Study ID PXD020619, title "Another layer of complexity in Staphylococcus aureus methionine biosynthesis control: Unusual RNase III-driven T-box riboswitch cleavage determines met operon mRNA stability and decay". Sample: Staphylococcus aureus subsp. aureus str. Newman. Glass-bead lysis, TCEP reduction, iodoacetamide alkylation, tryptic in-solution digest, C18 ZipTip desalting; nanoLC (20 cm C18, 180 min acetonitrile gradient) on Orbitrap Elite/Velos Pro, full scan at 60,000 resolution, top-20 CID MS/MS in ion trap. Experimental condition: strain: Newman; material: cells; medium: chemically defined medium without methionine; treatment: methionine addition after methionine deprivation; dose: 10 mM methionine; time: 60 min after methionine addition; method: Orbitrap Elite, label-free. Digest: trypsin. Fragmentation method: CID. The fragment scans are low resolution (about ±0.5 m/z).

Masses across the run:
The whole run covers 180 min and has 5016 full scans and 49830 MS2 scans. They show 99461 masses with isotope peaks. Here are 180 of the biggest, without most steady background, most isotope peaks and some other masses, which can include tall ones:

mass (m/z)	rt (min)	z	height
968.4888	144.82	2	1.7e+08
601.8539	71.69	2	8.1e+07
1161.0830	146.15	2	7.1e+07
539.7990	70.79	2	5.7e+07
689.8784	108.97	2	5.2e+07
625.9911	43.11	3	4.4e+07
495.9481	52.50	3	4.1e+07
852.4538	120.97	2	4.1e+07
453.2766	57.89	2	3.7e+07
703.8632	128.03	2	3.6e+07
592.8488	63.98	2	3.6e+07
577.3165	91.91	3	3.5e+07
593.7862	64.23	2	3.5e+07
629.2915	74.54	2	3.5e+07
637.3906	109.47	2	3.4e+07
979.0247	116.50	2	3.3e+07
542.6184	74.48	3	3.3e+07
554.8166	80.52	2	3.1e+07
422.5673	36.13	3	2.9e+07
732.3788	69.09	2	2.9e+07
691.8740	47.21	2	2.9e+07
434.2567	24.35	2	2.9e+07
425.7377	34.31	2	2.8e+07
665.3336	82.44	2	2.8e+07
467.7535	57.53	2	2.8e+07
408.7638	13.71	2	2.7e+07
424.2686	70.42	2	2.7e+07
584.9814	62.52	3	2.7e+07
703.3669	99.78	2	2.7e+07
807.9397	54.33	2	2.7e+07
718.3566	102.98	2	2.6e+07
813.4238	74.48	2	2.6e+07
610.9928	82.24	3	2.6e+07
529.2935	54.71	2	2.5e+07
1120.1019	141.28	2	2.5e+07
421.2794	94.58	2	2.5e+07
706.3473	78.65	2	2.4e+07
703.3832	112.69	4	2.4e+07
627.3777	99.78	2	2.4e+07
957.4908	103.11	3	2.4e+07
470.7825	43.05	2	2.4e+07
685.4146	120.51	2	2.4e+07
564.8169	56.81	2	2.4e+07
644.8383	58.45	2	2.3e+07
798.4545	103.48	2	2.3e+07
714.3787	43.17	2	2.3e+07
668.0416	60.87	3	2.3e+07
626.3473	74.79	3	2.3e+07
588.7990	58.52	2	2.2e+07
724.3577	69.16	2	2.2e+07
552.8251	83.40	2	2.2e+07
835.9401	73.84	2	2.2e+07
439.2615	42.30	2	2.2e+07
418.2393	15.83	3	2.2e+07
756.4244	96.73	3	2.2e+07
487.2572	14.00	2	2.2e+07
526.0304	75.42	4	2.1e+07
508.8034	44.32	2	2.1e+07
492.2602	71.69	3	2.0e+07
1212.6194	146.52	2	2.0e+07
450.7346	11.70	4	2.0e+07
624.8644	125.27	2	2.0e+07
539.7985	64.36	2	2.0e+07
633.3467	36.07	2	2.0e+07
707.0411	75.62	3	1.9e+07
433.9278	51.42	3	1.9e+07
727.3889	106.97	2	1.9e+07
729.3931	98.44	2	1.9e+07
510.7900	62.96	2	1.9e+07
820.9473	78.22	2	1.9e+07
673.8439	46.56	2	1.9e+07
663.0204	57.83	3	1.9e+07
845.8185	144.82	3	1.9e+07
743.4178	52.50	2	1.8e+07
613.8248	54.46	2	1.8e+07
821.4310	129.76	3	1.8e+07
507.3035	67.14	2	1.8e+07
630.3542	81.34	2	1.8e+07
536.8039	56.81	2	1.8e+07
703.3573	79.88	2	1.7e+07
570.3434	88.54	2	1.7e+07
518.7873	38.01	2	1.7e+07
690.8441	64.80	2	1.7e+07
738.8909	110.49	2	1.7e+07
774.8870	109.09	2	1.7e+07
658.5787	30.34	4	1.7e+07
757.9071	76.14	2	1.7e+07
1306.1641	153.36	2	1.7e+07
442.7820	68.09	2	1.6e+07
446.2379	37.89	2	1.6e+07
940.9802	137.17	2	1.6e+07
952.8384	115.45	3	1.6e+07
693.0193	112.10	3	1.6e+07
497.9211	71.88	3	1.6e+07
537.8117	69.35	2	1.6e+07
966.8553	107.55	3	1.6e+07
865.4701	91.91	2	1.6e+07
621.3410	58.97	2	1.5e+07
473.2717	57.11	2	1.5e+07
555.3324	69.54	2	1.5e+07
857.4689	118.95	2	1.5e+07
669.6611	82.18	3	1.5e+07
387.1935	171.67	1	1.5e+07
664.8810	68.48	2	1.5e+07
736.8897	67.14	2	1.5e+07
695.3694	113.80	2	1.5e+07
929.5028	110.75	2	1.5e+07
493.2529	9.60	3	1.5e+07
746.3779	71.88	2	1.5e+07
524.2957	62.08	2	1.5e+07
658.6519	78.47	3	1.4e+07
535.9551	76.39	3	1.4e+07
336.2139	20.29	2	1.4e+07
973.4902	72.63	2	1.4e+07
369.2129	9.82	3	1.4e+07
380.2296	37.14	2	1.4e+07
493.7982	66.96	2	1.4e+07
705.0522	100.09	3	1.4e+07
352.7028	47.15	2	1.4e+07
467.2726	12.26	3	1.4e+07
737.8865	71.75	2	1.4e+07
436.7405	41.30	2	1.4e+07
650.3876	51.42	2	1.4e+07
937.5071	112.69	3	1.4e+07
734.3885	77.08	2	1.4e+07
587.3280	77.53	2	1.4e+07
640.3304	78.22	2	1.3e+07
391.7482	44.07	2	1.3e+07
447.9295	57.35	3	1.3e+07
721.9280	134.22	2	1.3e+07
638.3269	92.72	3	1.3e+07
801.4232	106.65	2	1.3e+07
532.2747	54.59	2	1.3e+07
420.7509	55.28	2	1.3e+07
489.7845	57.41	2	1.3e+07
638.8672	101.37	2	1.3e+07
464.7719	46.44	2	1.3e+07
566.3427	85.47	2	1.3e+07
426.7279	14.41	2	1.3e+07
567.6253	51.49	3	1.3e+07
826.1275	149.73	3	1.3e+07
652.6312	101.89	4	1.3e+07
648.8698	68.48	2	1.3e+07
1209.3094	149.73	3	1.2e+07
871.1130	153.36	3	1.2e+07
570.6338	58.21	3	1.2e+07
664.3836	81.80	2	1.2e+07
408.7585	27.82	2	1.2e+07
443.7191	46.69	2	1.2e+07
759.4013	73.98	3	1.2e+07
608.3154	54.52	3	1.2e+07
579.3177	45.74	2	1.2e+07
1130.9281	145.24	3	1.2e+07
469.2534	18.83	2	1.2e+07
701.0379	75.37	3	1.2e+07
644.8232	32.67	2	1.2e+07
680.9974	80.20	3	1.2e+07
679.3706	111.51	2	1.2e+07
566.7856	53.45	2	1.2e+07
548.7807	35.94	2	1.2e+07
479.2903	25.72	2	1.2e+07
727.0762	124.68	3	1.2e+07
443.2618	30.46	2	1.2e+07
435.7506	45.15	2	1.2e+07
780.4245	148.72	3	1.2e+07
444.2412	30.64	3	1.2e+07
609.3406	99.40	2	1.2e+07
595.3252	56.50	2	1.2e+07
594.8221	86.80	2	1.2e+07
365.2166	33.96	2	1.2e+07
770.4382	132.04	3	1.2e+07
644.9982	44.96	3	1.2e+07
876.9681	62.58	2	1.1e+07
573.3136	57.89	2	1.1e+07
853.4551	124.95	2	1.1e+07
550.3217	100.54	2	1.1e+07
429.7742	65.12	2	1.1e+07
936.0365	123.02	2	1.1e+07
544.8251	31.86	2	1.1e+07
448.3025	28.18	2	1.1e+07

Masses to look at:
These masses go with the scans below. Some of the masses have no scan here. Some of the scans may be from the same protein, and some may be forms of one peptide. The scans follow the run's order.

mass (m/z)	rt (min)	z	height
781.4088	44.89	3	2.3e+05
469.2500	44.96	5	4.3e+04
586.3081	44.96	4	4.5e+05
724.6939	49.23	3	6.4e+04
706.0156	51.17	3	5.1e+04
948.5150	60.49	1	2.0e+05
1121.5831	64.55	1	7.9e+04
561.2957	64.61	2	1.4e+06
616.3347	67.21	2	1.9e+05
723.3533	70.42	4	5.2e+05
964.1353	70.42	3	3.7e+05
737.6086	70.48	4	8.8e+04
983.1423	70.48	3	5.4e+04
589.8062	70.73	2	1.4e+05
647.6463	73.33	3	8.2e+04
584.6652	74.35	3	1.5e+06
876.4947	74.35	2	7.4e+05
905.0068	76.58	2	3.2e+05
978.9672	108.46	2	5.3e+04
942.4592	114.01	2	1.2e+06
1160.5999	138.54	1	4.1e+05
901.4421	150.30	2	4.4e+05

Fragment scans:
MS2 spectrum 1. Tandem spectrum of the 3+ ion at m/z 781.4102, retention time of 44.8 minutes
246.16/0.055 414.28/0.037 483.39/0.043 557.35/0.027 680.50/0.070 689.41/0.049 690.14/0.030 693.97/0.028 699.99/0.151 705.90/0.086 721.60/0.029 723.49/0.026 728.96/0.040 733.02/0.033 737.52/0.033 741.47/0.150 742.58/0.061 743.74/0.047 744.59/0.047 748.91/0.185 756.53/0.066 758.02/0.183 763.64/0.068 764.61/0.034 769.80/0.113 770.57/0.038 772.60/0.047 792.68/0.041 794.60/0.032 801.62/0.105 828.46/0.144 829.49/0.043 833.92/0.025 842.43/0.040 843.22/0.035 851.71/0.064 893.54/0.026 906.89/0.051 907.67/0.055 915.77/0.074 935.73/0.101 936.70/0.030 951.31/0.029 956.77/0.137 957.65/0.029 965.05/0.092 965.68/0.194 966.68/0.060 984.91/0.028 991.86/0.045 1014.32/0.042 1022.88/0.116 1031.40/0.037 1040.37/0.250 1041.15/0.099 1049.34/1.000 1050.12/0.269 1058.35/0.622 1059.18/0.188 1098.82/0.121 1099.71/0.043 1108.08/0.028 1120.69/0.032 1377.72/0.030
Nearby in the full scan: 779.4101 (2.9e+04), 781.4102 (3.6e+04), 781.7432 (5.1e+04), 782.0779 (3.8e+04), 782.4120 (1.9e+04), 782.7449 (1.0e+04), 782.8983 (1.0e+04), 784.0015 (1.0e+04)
Fragment annotation: 1049.34 -> b20^2+, 1058.35 -> y20^2+, 1040.37 -> b20-H2O^2+, 758.02 -> b14^2+, 699.99 -> b20^3+ or y20-H2O^3+, 741.47 -> y7, 828.46 -> y8, 1098.82 -> b21^2+, 1022.88 -> y19^2+, 801.62 -> b15^2+, 965.05 -> y18^2+, 705.90 -> y20^3+, 915.77 -> y17^2+, 756.53 -> b7, 742.58 -> y7 isotope, 246.16 -> y2, 689.41 -> b13^2+, 829.49 -> y8 isotope, 414.28 -> b4, 737.52 -> y14^2+, 1120.69 -> b10, 1377.72 -> b13, 557.35 -> y5, 723.49 -> y7-H2O, 893.54 -> b17^2+
Candidate sequences: {"VKADVQDLNHGTVHSPSPVDVK": "99%"}
Protein: L-lactate dehydrogenase 2 (ldh2, A6QK89)

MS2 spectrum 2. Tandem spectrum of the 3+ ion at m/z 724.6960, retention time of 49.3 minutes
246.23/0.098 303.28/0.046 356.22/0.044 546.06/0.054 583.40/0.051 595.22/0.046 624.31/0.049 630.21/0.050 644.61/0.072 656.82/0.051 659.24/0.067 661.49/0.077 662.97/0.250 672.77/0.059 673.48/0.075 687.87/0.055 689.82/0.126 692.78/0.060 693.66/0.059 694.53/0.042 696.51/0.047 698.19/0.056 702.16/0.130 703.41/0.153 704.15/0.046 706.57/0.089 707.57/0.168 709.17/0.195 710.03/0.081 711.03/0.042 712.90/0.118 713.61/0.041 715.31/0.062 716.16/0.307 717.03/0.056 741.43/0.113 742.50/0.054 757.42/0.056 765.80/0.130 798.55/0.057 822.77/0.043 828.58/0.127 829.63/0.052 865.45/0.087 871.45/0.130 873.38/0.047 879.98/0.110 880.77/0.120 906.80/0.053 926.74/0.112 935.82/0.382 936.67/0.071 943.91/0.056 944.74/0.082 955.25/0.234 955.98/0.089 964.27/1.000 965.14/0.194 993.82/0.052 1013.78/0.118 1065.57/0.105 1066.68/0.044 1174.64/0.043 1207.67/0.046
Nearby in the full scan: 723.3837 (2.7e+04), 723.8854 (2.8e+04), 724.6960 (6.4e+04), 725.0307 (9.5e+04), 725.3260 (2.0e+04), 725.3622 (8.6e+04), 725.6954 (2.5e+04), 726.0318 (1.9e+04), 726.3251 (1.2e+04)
Against scan 1, this peptide measures about 170.14 Da lighter. Recurring here: that scan's y2, y7 and y8. Moved by the same mass, divided by the ion's charge: scan 1's b13 to 1207.67 (b11 here), b14^2+ to 672.77 (b12^2+ here), b15^2+ to 716.16 (b13^2+ here), b20^2+ to 964.27 (b18^2+ here), b21^2+ to 1013.78 (b19^2+ here).
Fragment annotation: 964.27 -> b18^2+, 716.16 -> b13^2+, 662.97 -> y18^3+, 955.25 -> b18-H2O^2+, 709.17 -> y13^2+, 707.57 -> b13-H2O^2+, 765.80 -> y14^2+, 828.58 -> y8, 1013.78 -> b19^2+, 741.43 -> y7, 879.98 -> y16^2+, 246.23 -> y2, 672.77 -> b12^2+, 943.91 -> y17^2+, 742.50 -> y7 isotope, 993.82 -> y18^2+, 829.63 -> y8 isotope, 583.40 -> y11^2+, 1207.67 -> b11
Candidate sequences: {"ADVQDLNH[+57.0215]GTVHSPSPVDVK": "70%"}
Protein: L-lactate dehydrogenase 2 (ldh2, A6QK89), if the peptide is right

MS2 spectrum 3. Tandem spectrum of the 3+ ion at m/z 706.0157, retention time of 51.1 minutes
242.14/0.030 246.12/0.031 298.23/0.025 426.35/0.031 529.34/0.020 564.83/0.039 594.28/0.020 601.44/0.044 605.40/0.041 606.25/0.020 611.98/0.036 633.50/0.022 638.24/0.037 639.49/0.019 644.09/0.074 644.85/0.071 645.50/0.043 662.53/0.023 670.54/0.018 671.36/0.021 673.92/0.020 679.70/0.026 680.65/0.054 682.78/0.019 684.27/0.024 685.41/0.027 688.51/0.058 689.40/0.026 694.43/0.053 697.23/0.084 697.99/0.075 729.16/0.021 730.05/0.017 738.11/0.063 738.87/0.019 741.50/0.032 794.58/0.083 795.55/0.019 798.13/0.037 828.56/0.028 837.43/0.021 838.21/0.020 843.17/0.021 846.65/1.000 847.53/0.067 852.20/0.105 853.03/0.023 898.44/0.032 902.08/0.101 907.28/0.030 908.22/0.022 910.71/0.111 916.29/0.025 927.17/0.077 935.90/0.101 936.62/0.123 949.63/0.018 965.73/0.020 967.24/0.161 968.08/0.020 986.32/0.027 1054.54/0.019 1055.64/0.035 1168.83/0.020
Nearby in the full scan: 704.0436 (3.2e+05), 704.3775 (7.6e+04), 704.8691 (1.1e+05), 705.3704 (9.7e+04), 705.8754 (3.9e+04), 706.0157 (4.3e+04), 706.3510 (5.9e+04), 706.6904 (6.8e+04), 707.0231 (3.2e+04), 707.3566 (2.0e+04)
Against scan 1, this peptide measures about 226.18 Da lighter. Shared peaks include that scan's y2, y7 and y8. Moved by the same mass, divided by the ion's charge: scan 1's b15^2+ to 688.51 (b13^2+ here), b20^2+ to 935.90 (b18^2+ here), y18^2+ to 852.20 (y16^2+ here).
Fragment annotation: 852.20 -> y16^2+, 935.90 -> b18^2+, 794.58 -> y15^2+, 738.11 -> y14^2+, 688.51 -> b13^2+, 680.65 -> y13^2+, 611.98 -> y12^2+, 741.50 -> y7, 246.12 -> y2, 828.56 -> y8
Candidate sequences: {"ADVQDLN[+0.9840]HGTVHSPSPVDVK": "90%"}
Protein: L-lactate dehydrogenase 2 (ldh2, A6QK89)

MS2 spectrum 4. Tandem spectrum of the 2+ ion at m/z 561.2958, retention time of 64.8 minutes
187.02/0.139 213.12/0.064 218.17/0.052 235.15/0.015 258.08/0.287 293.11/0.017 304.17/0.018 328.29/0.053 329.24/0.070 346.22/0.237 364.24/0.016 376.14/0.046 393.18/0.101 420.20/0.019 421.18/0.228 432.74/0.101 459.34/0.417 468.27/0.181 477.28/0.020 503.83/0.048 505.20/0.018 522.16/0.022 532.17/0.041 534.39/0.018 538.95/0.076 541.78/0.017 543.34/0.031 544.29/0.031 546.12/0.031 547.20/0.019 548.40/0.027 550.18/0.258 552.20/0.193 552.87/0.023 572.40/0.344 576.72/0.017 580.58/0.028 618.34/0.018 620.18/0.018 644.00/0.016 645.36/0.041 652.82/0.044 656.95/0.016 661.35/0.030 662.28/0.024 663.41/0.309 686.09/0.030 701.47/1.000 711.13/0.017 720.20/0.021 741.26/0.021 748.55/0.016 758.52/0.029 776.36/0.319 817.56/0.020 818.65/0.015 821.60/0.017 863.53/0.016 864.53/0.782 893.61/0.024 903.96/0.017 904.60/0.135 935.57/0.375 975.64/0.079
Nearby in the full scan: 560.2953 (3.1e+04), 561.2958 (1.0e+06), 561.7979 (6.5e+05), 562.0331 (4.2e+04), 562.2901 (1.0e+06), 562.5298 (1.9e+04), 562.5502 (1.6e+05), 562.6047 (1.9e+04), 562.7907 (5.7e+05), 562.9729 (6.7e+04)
Fragment annotation: 701.47 -> y6, 864.53 -> y7, 459.34 -> y4, 935.57 -> y8, 572.40 -> y5, 776.36 -> b7, 663.41 -> b6, 258.08 -> b3, 550.18 -> b5, 346.22 -> y3, 421.18 -> b4, 552.20 -> p-H2O^2+, 468.27 -> y8^2+, 187.02 -> b2, 904.60 -> b8, 393.18 -> a4, 432.74 -> y7^2+, 975.64 -> b9, 329.24 -> y3-NH3, 328.29 -> y3-H2O, 218.17 -> y2, 503.83 -> y9^2+, 532.17 -> b5-H2O, 645.36 -> b6-H2O, 758.52 -> b7-H2O
Candidate sequences: {"DAAYEIIQAK": "99%"}
Protein: L-lactate dehydrogenase 2 (ldh2, A6QK89)

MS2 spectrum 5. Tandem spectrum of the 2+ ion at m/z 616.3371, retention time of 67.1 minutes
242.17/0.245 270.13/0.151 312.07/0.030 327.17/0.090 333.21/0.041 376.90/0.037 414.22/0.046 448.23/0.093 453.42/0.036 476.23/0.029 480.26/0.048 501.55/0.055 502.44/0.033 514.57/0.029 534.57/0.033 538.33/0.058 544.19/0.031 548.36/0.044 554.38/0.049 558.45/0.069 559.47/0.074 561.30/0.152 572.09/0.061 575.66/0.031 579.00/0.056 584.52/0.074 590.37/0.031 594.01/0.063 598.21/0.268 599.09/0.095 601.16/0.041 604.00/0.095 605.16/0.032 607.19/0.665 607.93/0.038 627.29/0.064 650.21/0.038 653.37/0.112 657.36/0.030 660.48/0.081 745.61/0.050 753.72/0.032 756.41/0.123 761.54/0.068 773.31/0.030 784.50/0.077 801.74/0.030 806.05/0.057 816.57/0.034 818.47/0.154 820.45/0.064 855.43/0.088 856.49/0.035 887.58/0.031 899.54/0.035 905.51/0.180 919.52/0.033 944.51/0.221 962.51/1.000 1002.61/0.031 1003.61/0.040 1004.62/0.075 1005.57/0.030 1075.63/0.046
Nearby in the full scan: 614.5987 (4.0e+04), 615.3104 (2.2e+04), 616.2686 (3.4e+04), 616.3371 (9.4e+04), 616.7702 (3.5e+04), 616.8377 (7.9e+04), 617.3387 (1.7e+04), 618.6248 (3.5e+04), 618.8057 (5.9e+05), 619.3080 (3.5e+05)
Fragment annotation: 962.51 -> y10, 607.19 -> p-H2O^2+, 242.17 -> a2, 944.51 -> y10-H2O, 905.51 -> y9, 818.47 -> y8, 561.30 -> y5, 270.13 -> b2, 653.37 -> b7-H2O, 448.23 -> y4, 327.17 -> b3, 660.48 -> y6, 784.50 -> b8, 761.54 -> y7, 538.33 -> y11^2+, 554.38 -> b6-H2O, 1075.63 -> y11, 414.22 -> b4, 333.21 -> y3, 899.54 -> b9, 887.58 -> y9-H2O
Candidate sequences: {"[+57.0215]-VIGSGTVLDSAR": "85%"}
Protein: L-lactate dehydrogenase 2 (ldh2, A6QK89)

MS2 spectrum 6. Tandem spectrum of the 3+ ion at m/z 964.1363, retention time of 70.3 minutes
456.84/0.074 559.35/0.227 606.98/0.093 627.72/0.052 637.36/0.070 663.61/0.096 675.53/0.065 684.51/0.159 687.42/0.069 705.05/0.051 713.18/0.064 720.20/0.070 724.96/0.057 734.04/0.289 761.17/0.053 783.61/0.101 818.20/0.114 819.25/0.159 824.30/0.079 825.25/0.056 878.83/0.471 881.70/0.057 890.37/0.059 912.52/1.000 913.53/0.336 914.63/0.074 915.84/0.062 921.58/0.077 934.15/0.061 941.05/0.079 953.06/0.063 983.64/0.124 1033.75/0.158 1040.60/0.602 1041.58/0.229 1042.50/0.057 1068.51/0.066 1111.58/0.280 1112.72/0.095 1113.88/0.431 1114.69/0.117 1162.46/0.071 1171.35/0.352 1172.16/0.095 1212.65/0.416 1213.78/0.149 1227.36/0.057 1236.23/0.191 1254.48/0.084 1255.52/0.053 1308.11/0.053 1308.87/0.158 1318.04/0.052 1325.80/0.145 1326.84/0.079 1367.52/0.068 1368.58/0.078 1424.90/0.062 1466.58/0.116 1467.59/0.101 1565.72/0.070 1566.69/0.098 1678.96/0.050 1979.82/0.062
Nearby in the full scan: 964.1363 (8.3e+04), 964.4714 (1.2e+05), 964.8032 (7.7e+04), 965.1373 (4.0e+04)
Fragment annotation: 912.52 -> y8, 1040.60 -> y10, 878.83 -> y24^3+, 1113.88 -> y21^2+, 1212.65 -> y12, 1171.35 -> y22^2+, 913.53 -> y8 isotope, 734.04 -> b13^2+, 1111.58 -> y11, 1041.58 -> y10 isotope, 559.35 -> y5, 819.25 -> y16^2+, 684.51 -> b12^2+, 1033.75 -> y20^2+, 1213.78 -> y12 isotope, 1325.80 -> y13, 983.64 -> y9, 1466.58 -> b13, 818.20 -> y23-H2O^3+, 1467.59 -> b13 isotope, 783.61 -> b14^2+, 663.61 -> y13^2+, 1112.72 -> y11 isotope, 606.98 -> y12^2+, 1254.48 -> b11, 1326.84 -> y13 isotope, 921.58 -> y25^3+, 456.84 -> y8^2+, 637.36 -> a6, 1565.72 -> b14, 687.42 -> y6, 1367.52 -> b12, 1068.51 -> b9, 713.18 -> y14^2+, 1424.90 -> y14, 890.37 -> b16^2+, 724.96 -> b13-H2O^2+, 1255.52 -> b11 isotope, 627.72 -> b11^2+, 1678.96 -> b15
Candidate sequences: {"AGEYEDC[+57.0215]KDADLVVITAGAPQKPGETR": "99%"}
Protein: L-lactate dehydrogenase 2 (ldh2, A6QK89)

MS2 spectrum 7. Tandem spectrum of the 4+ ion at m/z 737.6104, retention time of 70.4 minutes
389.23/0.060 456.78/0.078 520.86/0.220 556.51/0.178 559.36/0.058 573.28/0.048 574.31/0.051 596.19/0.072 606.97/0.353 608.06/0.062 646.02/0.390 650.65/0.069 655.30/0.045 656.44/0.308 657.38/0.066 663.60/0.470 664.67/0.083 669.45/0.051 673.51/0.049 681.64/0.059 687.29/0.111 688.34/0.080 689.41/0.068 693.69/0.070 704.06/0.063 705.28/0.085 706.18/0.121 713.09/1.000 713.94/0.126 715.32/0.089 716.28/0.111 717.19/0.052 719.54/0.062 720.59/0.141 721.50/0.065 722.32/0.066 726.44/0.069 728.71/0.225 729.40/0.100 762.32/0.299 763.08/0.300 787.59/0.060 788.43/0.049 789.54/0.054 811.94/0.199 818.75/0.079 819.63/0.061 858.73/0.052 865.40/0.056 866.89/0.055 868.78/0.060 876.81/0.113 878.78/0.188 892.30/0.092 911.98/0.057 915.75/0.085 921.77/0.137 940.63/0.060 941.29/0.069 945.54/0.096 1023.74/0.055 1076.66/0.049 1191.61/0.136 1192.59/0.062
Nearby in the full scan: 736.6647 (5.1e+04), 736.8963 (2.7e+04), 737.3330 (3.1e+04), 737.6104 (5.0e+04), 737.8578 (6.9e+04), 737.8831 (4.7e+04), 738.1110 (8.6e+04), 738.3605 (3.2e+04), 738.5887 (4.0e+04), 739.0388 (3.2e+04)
Fragment annotation: nothing assigned
Candidate sequences: none found

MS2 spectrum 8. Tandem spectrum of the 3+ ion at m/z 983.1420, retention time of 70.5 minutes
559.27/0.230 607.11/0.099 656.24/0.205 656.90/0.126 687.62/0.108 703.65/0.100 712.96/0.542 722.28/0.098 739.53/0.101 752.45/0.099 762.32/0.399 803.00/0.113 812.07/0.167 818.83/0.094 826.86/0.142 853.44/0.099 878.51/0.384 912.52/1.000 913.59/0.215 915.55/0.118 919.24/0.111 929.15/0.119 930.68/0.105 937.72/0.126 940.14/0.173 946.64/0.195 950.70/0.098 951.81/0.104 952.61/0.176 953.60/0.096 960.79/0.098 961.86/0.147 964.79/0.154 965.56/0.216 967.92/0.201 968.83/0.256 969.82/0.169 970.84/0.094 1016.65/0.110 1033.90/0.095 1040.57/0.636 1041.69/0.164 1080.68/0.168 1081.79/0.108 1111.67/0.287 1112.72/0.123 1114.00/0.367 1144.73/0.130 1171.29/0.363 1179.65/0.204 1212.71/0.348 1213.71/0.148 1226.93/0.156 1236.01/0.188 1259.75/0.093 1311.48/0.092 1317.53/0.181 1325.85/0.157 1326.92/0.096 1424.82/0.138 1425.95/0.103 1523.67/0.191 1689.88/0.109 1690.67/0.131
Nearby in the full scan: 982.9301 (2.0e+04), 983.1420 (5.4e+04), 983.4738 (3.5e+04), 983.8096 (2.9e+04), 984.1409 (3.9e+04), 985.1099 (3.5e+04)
Against scan 6, the neutral mass is about 57.02 Da heavier. The peaks in common include scan 6's y11, y12, y13, y14, y20^2+, y21^2+, y22^2+ and y24^3+. Shifted by that mass, divided by the ion's charge: that scan's b11 to 1311.48, b11^2+ to 656.24, b13 to 1523.67, b14^2+ to 812.07, b16^2+ to 919.24.
Fragment annotation: 912.52 -> y8, 1040.57 -> y10, 712.96 -> y14^2+ or b12^2+, 762.32 -> b13^2+ or y15^2+, 878.51 -> y24^3+, 1114.00 -> y21^2+, 1171.29 -> y22^2+, 1212.71 -> y12, 1111.67 -> y11, 559.27 -> y5, 965.56 -> y9-H2O, 913.59 -> y8 isotope, 656.24 -> b11^2+, 1523.67 -> b13, 812.07 -> b14^2+, 1041.69 -> y10 isotope, 1325.85 -> y13, 1213.71 -> y12 isotope, 1424.82 -> y14, 1112.72 -> y11 isotope, 803.00 -> b14-H2O^2+, 919.24 -> b16^2+, 1425.95 -> y14 isotope, 722.28 -> b6, 1326.92 -> y13 isotope, 1033.90 -> y20^2+, 1311.48 -> b11
Candidate sequences: {"[+57.0215]-AGEYEDC[+57.0215]KDADLVVITAGAPQKPGETR": "55%", "AGE[+57.0215]YEDC[+57.0215]KDADLVVITAGAPQKPGETR": "5%"}
The peaks do not settle the modification site.
Protein: L-lactate dehydrogenase 2 (ldh2, A6QK89), if the peptide is right

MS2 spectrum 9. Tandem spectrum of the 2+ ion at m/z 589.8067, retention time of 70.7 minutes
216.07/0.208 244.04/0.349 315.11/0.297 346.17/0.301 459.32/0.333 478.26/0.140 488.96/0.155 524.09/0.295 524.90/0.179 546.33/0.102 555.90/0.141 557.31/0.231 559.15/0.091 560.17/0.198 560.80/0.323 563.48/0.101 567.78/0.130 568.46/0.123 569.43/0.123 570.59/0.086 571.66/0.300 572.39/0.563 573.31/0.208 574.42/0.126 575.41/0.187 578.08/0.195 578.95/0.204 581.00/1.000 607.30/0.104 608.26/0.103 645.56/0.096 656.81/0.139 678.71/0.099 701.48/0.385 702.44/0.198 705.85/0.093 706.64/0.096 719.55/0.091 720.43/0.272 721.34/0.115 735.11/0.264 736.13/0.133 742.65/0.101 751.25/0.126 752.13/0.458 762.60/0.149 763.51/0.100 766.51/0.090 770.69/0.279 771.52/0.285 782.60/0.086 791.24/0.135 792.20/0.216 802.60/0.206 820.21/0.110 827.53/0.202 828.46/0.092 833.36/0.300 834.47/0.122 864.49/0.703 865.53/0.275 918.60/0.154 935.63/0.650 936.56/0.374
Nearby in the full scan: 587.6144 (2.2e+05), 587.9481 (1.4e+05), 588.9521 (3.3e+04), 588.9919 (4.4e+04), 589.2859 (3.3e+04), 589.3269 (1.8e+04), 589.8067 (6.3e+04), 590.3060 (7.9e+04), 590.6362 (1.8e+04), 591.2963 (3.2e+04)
Compared with scan 4, the neutral mass is about 57.02 Da heavier. Recurring here: that scan's y3, y4, y5, y6, y7 and y8. Shifted by that mass: scan 4's b2 to 244.04, b3 to 315.11, b4 to 478.26, b5 to 607.30, b6 to 720.43.
Fragment annotation: 581.00 -> p-H2O^2+, 864.49 -> y7, 935.63 -> y8, 572.39 -> y5, 701.48 -> y6, 936.56 -> y8 isotope, 244.04 -> b2, 459.32 -> y4, 346.17 -> y3, 833.36 -> b7, 315.11 -> b3, 865.53 -> y7 isotope, 720.43 -> b6, 573.31 -> y5 isotope, 216.07 -> a2, 702.44 -> y6 isotope, 478.26 -> b4, 834.47 -> b7 isotope, 721.34 -> b6 isotope, 607.30 -> b5
Candidate sequences: {"[+57.0215]-DAAYEIIQAK": "60%", "D[+57.0215]AAYEIIQAK": "10%"}
The peaks do not settle the modification site.
Protein: L-lactate dehydrogenase 2 (ldh2, A6QK89), if the peptide is right

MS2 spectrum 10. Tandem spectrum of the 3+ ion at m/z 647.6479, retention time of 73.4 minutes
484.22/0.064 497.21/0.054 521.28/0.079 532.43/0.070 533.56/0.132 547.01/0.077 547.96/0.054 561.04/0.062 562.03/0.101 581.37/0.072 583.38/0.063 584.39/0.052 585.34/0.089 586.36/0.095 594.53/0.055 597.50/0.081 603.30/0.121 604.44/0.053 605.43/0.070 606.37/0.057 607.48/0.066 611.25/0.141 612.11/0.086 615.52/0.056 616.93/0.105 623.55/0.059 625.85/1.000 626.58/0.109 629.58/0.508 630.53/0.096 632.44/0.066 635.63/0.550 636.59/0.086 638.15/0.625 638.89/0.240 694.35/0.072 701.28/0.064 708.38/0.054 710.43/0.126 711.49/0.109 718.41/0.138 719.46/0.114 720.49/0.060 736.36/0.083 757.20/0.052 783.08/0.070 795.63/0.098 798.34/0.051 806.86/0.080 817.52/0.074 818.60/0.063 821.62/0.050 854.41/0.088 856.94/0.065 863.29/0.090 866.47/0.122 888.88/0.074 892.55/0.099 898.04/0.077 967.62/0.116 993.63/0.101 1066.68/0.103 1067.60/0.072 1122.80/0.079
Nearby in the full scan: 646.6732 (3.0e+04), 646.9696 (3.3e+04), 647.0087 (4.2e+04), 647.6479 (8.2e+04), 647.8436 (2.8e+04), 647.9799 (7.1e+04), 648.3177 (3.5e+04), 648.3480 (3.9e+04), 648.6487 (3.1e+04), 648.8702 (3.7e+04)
Fragment annotation: nothing assigned
Candidate sequences: unidentified

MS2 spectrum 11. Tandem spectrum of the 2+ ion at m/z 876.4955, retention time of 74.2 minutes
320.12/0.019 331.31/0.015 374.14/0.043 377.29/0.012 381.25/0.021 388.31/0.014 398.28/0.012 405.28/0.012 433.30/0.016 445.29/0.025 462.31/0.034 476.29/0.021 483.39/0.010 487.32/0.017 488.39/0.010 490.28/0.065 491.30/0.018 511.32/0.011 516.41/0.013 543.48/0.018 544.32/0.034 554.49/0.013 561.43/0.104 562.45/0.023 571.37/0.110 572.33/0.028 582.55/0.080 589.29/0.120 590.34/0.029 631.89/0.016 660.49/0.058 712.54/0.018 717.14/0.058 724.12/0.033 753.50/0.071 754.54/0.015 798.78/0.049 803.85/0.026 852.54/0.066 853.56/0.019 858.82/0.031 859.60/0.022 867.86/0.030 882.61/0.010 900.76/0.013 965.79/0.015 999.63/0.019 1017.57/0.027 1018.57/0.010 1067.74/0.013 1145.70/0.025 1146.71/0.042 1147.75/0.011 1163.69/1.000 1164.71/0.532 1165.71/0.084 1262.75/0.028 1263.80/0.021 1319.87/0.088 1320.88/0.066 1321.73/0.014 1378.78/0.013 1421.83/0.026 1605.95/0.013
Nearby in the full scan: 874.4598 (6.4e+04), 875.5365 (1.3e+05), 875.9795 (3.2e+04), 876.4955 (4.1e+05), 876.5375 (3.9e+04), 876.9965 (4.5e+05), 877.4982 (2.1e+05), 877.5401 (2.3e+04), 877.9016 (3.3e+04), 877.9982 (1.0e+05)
Fragment annotation: 1163.69 -> y11, 1164.71 -> y11 isotope, 589.29 -> b6, 571.37 -> b6-H2O, 561.43 -> a6, 1319.87 -> y13, 582.55 -> y11^2+, 753.50 -> y7, 1320.88 -> y13 isotope, 852.54 -> y8, 490.28 -> b5, 660.49 -> y13^2+, 717.14 -> y14^2+, 798.78 -> y15^2+, 374.14 -> y4, 1146.71 -> y11-NH3, 462.31 -> a5, 590.34 -> b6 isotope, 572.33 -> b6-H2O isotope, 1262.75 -> y12, 1145.70 -> y11-H2O, 1263.80 -> y12 isotope, 853.56 -> y8 isotope, 491.30 -> b5 isotope, 754.54 -> y7 isotope, 1147.75 -> y11-NH3 isotope
Candidate sequences: {"GVYLGVPTLVNQHGAVK": "99%"}
Protein: L-lactate dehydrogenase 2 (ldh2, A6QK89)

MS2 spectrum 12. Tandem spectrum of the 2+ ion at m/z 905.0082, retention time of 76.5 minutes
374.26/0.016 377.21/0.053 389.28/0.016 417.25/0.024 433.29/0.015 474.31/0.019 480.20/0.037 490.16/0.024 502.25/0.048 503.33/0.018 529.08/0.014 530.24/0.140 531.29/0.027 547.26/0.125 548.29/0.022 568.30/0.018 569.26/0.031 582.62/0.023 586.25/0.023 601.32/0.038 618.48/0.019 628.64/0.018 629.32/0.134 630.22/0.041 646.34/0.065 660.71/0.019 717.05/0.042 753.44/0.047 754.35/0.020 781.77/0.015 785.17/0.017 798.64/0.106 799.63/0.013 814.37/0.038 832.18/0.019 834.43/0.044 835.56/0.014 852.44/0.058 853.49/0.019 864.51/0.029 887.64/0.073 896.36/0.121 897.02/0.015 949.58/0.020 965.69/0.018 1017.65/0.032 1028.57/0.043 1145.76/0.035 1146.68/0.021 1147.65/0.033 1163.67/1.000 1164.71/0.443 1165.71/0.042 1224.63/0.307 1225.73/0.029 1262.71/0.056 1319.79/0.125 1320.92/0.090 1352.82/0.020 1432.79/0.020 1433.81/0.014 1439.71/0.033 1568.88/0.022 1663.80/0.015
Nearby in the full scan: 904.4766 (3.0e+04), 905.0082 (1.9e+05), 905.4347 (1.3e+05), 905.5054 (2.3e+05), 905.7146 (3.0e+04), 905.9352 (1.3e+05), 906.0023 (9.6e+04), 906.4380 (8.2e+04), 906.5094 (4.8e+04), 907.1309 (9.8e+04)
Compared with scan 11, this peptide measures about 57.03 Da heavier. The peaks in common include scan 11's y4, y7, y8, y11, y12, y13, y14^2+ and y15^2+. Shifted by that mass: scan 11's b5 to 547.26, b6 to 646.34.
Fragment annotation: 1163.67 -> y11, 1164.71 -> y11 isotope, 530.24 -> b5-NH3, 629.32 -> b6-NH3, 547.26 -> b5, 1319.79 -> y13, 798.64 -> y15^2+, 1320.92 -> y13 isotope, 646.34 -> b6, 852.44 -> y8, 1262.71 -> y12, 377.21 -> b3, 753.44 -> y7, 834.43 -> y8-H2O, 1028.57 -> a10, 717.05 -> y14^2+, 630.22 -> b6-NH3 isotope, 1145.76 -> y11-H2O, 531.29 -> b5-NH3 isotope, 490.16 -> b4, 548.29 -> b5 isotope, 754.35 -> y7 isotope, 853.49 -> y8 isotope, 374.26 -> y4, 835.56 -> y8-H2O isotope
Candidate sequences: {"[+57.0215]-GVYLGVPTLVNQHGAVK": "65%"}
Protein: L-lactate dehydrogenase 2 (ldh2, A6QK89), if the peptide is right

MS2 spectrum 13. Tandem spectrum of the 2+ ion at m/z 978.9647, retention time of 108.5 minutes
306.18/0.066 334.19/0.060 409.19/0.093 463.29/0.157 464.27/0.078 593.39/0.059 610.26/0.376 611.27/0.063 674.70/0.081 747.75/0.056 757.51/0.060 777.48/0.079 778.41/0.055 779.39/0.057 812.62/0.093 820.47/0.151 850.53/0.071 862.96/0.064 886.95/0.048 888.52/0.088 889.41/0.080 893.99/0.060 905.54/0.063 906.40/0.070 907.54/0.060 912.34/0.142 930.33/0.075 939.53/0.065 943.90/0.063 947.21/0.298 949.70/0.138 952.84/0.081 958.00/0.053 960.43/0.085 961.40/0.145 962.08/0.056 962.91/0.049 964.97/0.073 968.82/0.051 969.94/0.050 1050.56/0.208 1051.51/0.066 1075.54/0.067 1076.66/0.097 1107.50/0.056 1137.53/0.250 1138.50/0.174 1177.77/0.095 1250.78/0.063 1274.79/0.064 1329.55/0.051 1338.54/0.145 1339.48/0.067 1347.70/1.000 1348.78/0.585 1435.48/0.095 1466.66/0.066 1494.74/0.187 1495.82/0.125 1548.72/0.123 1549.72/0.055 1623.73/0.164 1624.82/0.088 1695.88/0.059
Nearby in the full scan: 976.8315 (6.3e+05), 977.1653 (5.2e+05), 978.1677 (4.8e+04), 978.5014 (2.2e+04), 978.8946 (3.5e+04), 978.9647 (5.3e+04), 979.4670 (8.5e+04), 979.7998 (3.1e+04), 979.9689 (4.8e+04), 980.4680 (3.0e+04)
Fragment annotation: 1347.70 -> y12, 1348.78 -> y12 isotope, 610.26 -> b4, 1137.53 -> y10, 1050.56 -> y9, 1494.74 -> y13, 1138.50 -> y10 isotope, 1623.73 -> y14, 463.29 -> b3, 820.47 -> b6, 961.40 -> y8-H2O or b8-NH3, 1495.82 -> y13 isotope, 1548.72 -> b13, 812.62 -> y14^2+, 409.19 -> y3, 1624.82 -> y14 isotope, 960.43 -> b8-H2O, 674.70 -> y12^2+, 850.53 -> y7, 1051.51 -> y9 isotope, 306.18 -> a2, 611.27 -> b4 isotope, 893.99 -> y15^2+, 334.19 -> b2, 1695.88 -> b14, 593.39 -> y5, 1107.50 -> b9, 1549.72 -> b13 isotope
Candidate sequences: {"[+57.0215]-IYEM[+15.9949]PLSAEEQALFDK": "90%"}
Protein: L-lactate dehydrogenase 2 (ldh2, A6QK89)

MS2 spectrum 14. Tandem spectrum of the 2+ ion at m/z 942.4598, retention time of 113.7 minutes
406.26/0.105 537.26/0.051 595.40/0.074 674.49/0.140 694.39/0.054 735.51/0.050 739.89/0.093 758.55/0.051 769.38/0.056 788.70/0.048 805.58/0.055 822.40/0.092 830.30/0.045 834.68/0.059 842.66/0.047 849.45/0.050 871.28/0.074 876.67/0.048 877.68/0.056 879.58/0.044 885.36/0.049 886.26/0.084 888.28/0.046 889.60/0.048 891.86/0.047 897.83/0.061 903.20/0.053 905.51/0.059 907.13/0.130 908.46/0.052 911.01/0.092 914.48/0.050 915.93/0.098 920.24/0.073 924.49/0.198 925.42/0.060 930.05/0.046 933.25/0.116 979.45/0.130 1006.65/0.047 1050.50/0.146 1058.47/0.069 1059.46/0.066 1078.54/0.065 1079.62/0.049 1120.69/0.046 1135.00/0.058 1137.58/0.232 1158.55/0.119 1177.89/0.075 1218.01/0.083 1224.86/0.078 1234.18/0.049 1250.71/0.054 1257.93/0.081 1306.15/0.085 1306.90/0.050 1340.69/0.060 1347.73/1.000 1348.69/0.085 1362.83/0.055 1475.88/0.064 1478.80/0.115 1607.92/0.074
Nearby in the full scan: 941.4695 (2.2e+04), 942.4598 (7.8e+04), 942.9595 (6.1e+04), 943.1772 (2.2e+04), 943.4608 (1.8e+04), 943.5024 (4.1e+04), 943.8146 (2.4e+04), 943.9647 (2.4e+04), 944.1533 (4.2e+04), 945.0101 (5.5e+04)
Relative to scan 13, this peptide measures about 73.01 Da lighter. The peaks in common include scan 13's y9, y10, y12 and y12^2+. Moved by the same mass: that scan's b4 to 537.26, b13 to 1475.88.
Fragment annotation: 1347.73 -> y12, 1137.58 -> y10, 1050.50 -> y9, 674.49 -> y12^2+, 979.45 -> y8, 1478.80 -> y13, 406.26 -> b3, 739.89 -> y13^2+, 1348.69 -> y12 isotope, 886.26 -> y15^2+, 1607.92 -> y14, 1475.88 -> b13, 905.51 -> b8, 1250.71 -> y11, 537.26 -> b4
Candidate sequences: {"IYEMPLSAEEQALFDK": "99%"}
Protein: L-lactate dehydrogenase 2 (ldh2, A6QK89)

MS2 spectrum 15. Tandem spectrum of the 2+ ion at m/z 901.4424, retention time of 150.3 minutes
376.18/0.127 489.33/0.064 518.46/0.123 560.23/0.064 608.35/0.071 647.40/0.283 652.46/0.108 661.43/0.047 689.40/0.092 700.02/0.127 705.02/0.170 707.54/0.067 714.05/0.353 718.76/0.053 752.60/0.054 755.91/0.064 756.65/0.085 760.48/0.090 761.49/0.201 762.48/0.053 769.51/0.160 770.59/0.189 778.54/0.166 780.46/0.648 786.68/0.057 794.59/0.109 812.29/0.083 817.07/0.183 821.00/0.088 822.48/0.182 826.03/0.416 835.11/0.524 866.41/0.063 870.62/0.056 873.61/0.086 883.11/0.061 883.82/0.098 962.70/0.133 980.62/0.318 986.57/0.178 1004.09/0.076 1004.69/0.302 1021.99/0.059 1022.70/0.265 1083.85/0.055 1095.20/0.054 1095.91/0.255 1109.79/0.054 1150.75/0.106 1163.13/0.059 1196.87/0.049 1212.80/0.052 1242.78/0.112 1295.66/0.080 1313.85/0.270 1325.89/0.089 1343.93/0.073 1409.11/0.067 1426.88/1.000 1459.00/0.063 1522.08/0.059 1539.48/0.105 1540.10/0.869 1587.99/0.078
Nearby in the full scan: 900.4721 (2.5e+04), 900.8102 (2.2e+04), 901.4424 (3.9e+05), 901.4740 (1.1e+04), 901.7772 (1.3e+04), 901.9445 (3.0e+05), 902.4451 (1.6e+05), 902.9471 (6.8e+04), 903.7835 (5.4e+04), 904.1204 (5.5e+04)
Fragment annotation: 1426.88 -> b12, 1540.10 -> b13, 780.46 -> y6, 835.11 -> b14^2+, 714.05 -> b12^2+, 980.62 -> y8, 1004.69 -> b9-H2O, 1313.85 -> b11, 1022.70 -> b9, 1095.91 -> y9, 770.59 -> b13^2+, 822.48 -> b7, 962.70 -> y8-H2O, 376.18 -> y3, 1242.78 -> y10, 794.59 -> y13^2+ or a7, 652.46 -> y5, 1150.75 -> b10, 689.40 -> b6-H2O, 1325.89 -> y11-H2O, 1295.66 -> b11-H2O, 1587.99 -> y13, 1343.93 -> y11, 707.54 -> b6, 560.23 -> b5, 489.33 -> y4, 1459.00 -> y12, 1522.08 -> b13-H2O
Candidate sequences: {"TLEDTFDSIKYLLED": "99%"}
Protein: L-lactate dehydrogenase 2 (ldh2, A6QK89)

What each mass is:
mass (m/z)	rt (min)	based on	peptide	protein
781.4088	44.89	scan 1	VKADVQDLNHGTVHSPSPVDVK	ldh2
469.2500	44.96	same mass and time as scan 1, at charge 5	VKADVQDLNHGTVHSPSPVDVK	ldh2
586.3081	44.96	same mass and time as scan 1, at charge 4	VKADVQDLNHGTVHSPSPVDVK	ldh2
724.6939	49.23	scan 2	ADVQDLNH[+57.0215]GTVHSPSPVDVK (uncertain)	ldh2, if the peptide is right
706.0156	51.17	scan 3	ADVQDLN[+0.9840]HGTVHSPSPVDVK	ldh2
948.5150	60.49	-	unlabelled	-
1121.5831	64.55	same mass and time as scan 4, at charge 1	DAAYEIIQAK	ldh2
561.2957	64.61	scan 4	DAAYEIIQAK	ldh2
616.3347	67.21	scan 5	[+57.0215]-VIGSGTVLDSAR	ldh2
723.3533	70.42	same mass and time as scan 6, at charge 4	AGEYEDC[+57.0215]KDADLVVITAGAPQKPGETR	ldh2
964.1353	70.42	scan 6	AGEYEDC[+57.0215]KDADLVVITAGAPQKPGETR	ldh2
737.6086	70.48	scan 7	unlabelled	-
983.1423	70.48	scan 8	[+57.0215]-AGEYEDC[+57.0215]KDADLVVITAGAPQKPGETR (uncertain)	ldh2, if the peptide is right
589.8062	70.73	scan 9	[+57.0215]-DAAYEIIQAK (uncertain)	ldh2, if the peptide is right
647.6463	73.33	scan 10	unlabelled	-
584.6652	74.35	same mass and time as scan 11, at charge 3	GVYLGVPTLVNQHGAVK	ldh2
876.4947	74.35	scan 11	GVYLGVPTLVNQHGAVK	ldh2
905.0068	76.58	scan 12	[+57.0215]-GVYLGVPTLVNQHGAVK (uncertain)	ldh2, if the peptide is right
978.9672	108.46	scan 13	[+57.0215]-IYEM[+15.9949]PLSAEEQALFDK	ldh2
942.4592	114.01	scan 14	IYEMPLSAEEQALFDK	ldh2
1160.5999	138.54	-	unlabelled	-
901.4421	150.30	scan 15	TLEDTFDSIKYLLED	ldh2

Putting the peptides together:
- Scans 1, 3, 4, 5, 6, 11, 13, 14 and 15: 8 peptides of L-lactate dehydrogenase 2 (ldh2, A6QK89). These scans cover residues 43-91, 143-154, 219-228, 269-301 and 305-319 of its 319 residues. Scans 2, 8, 9 and 12 may belong here too.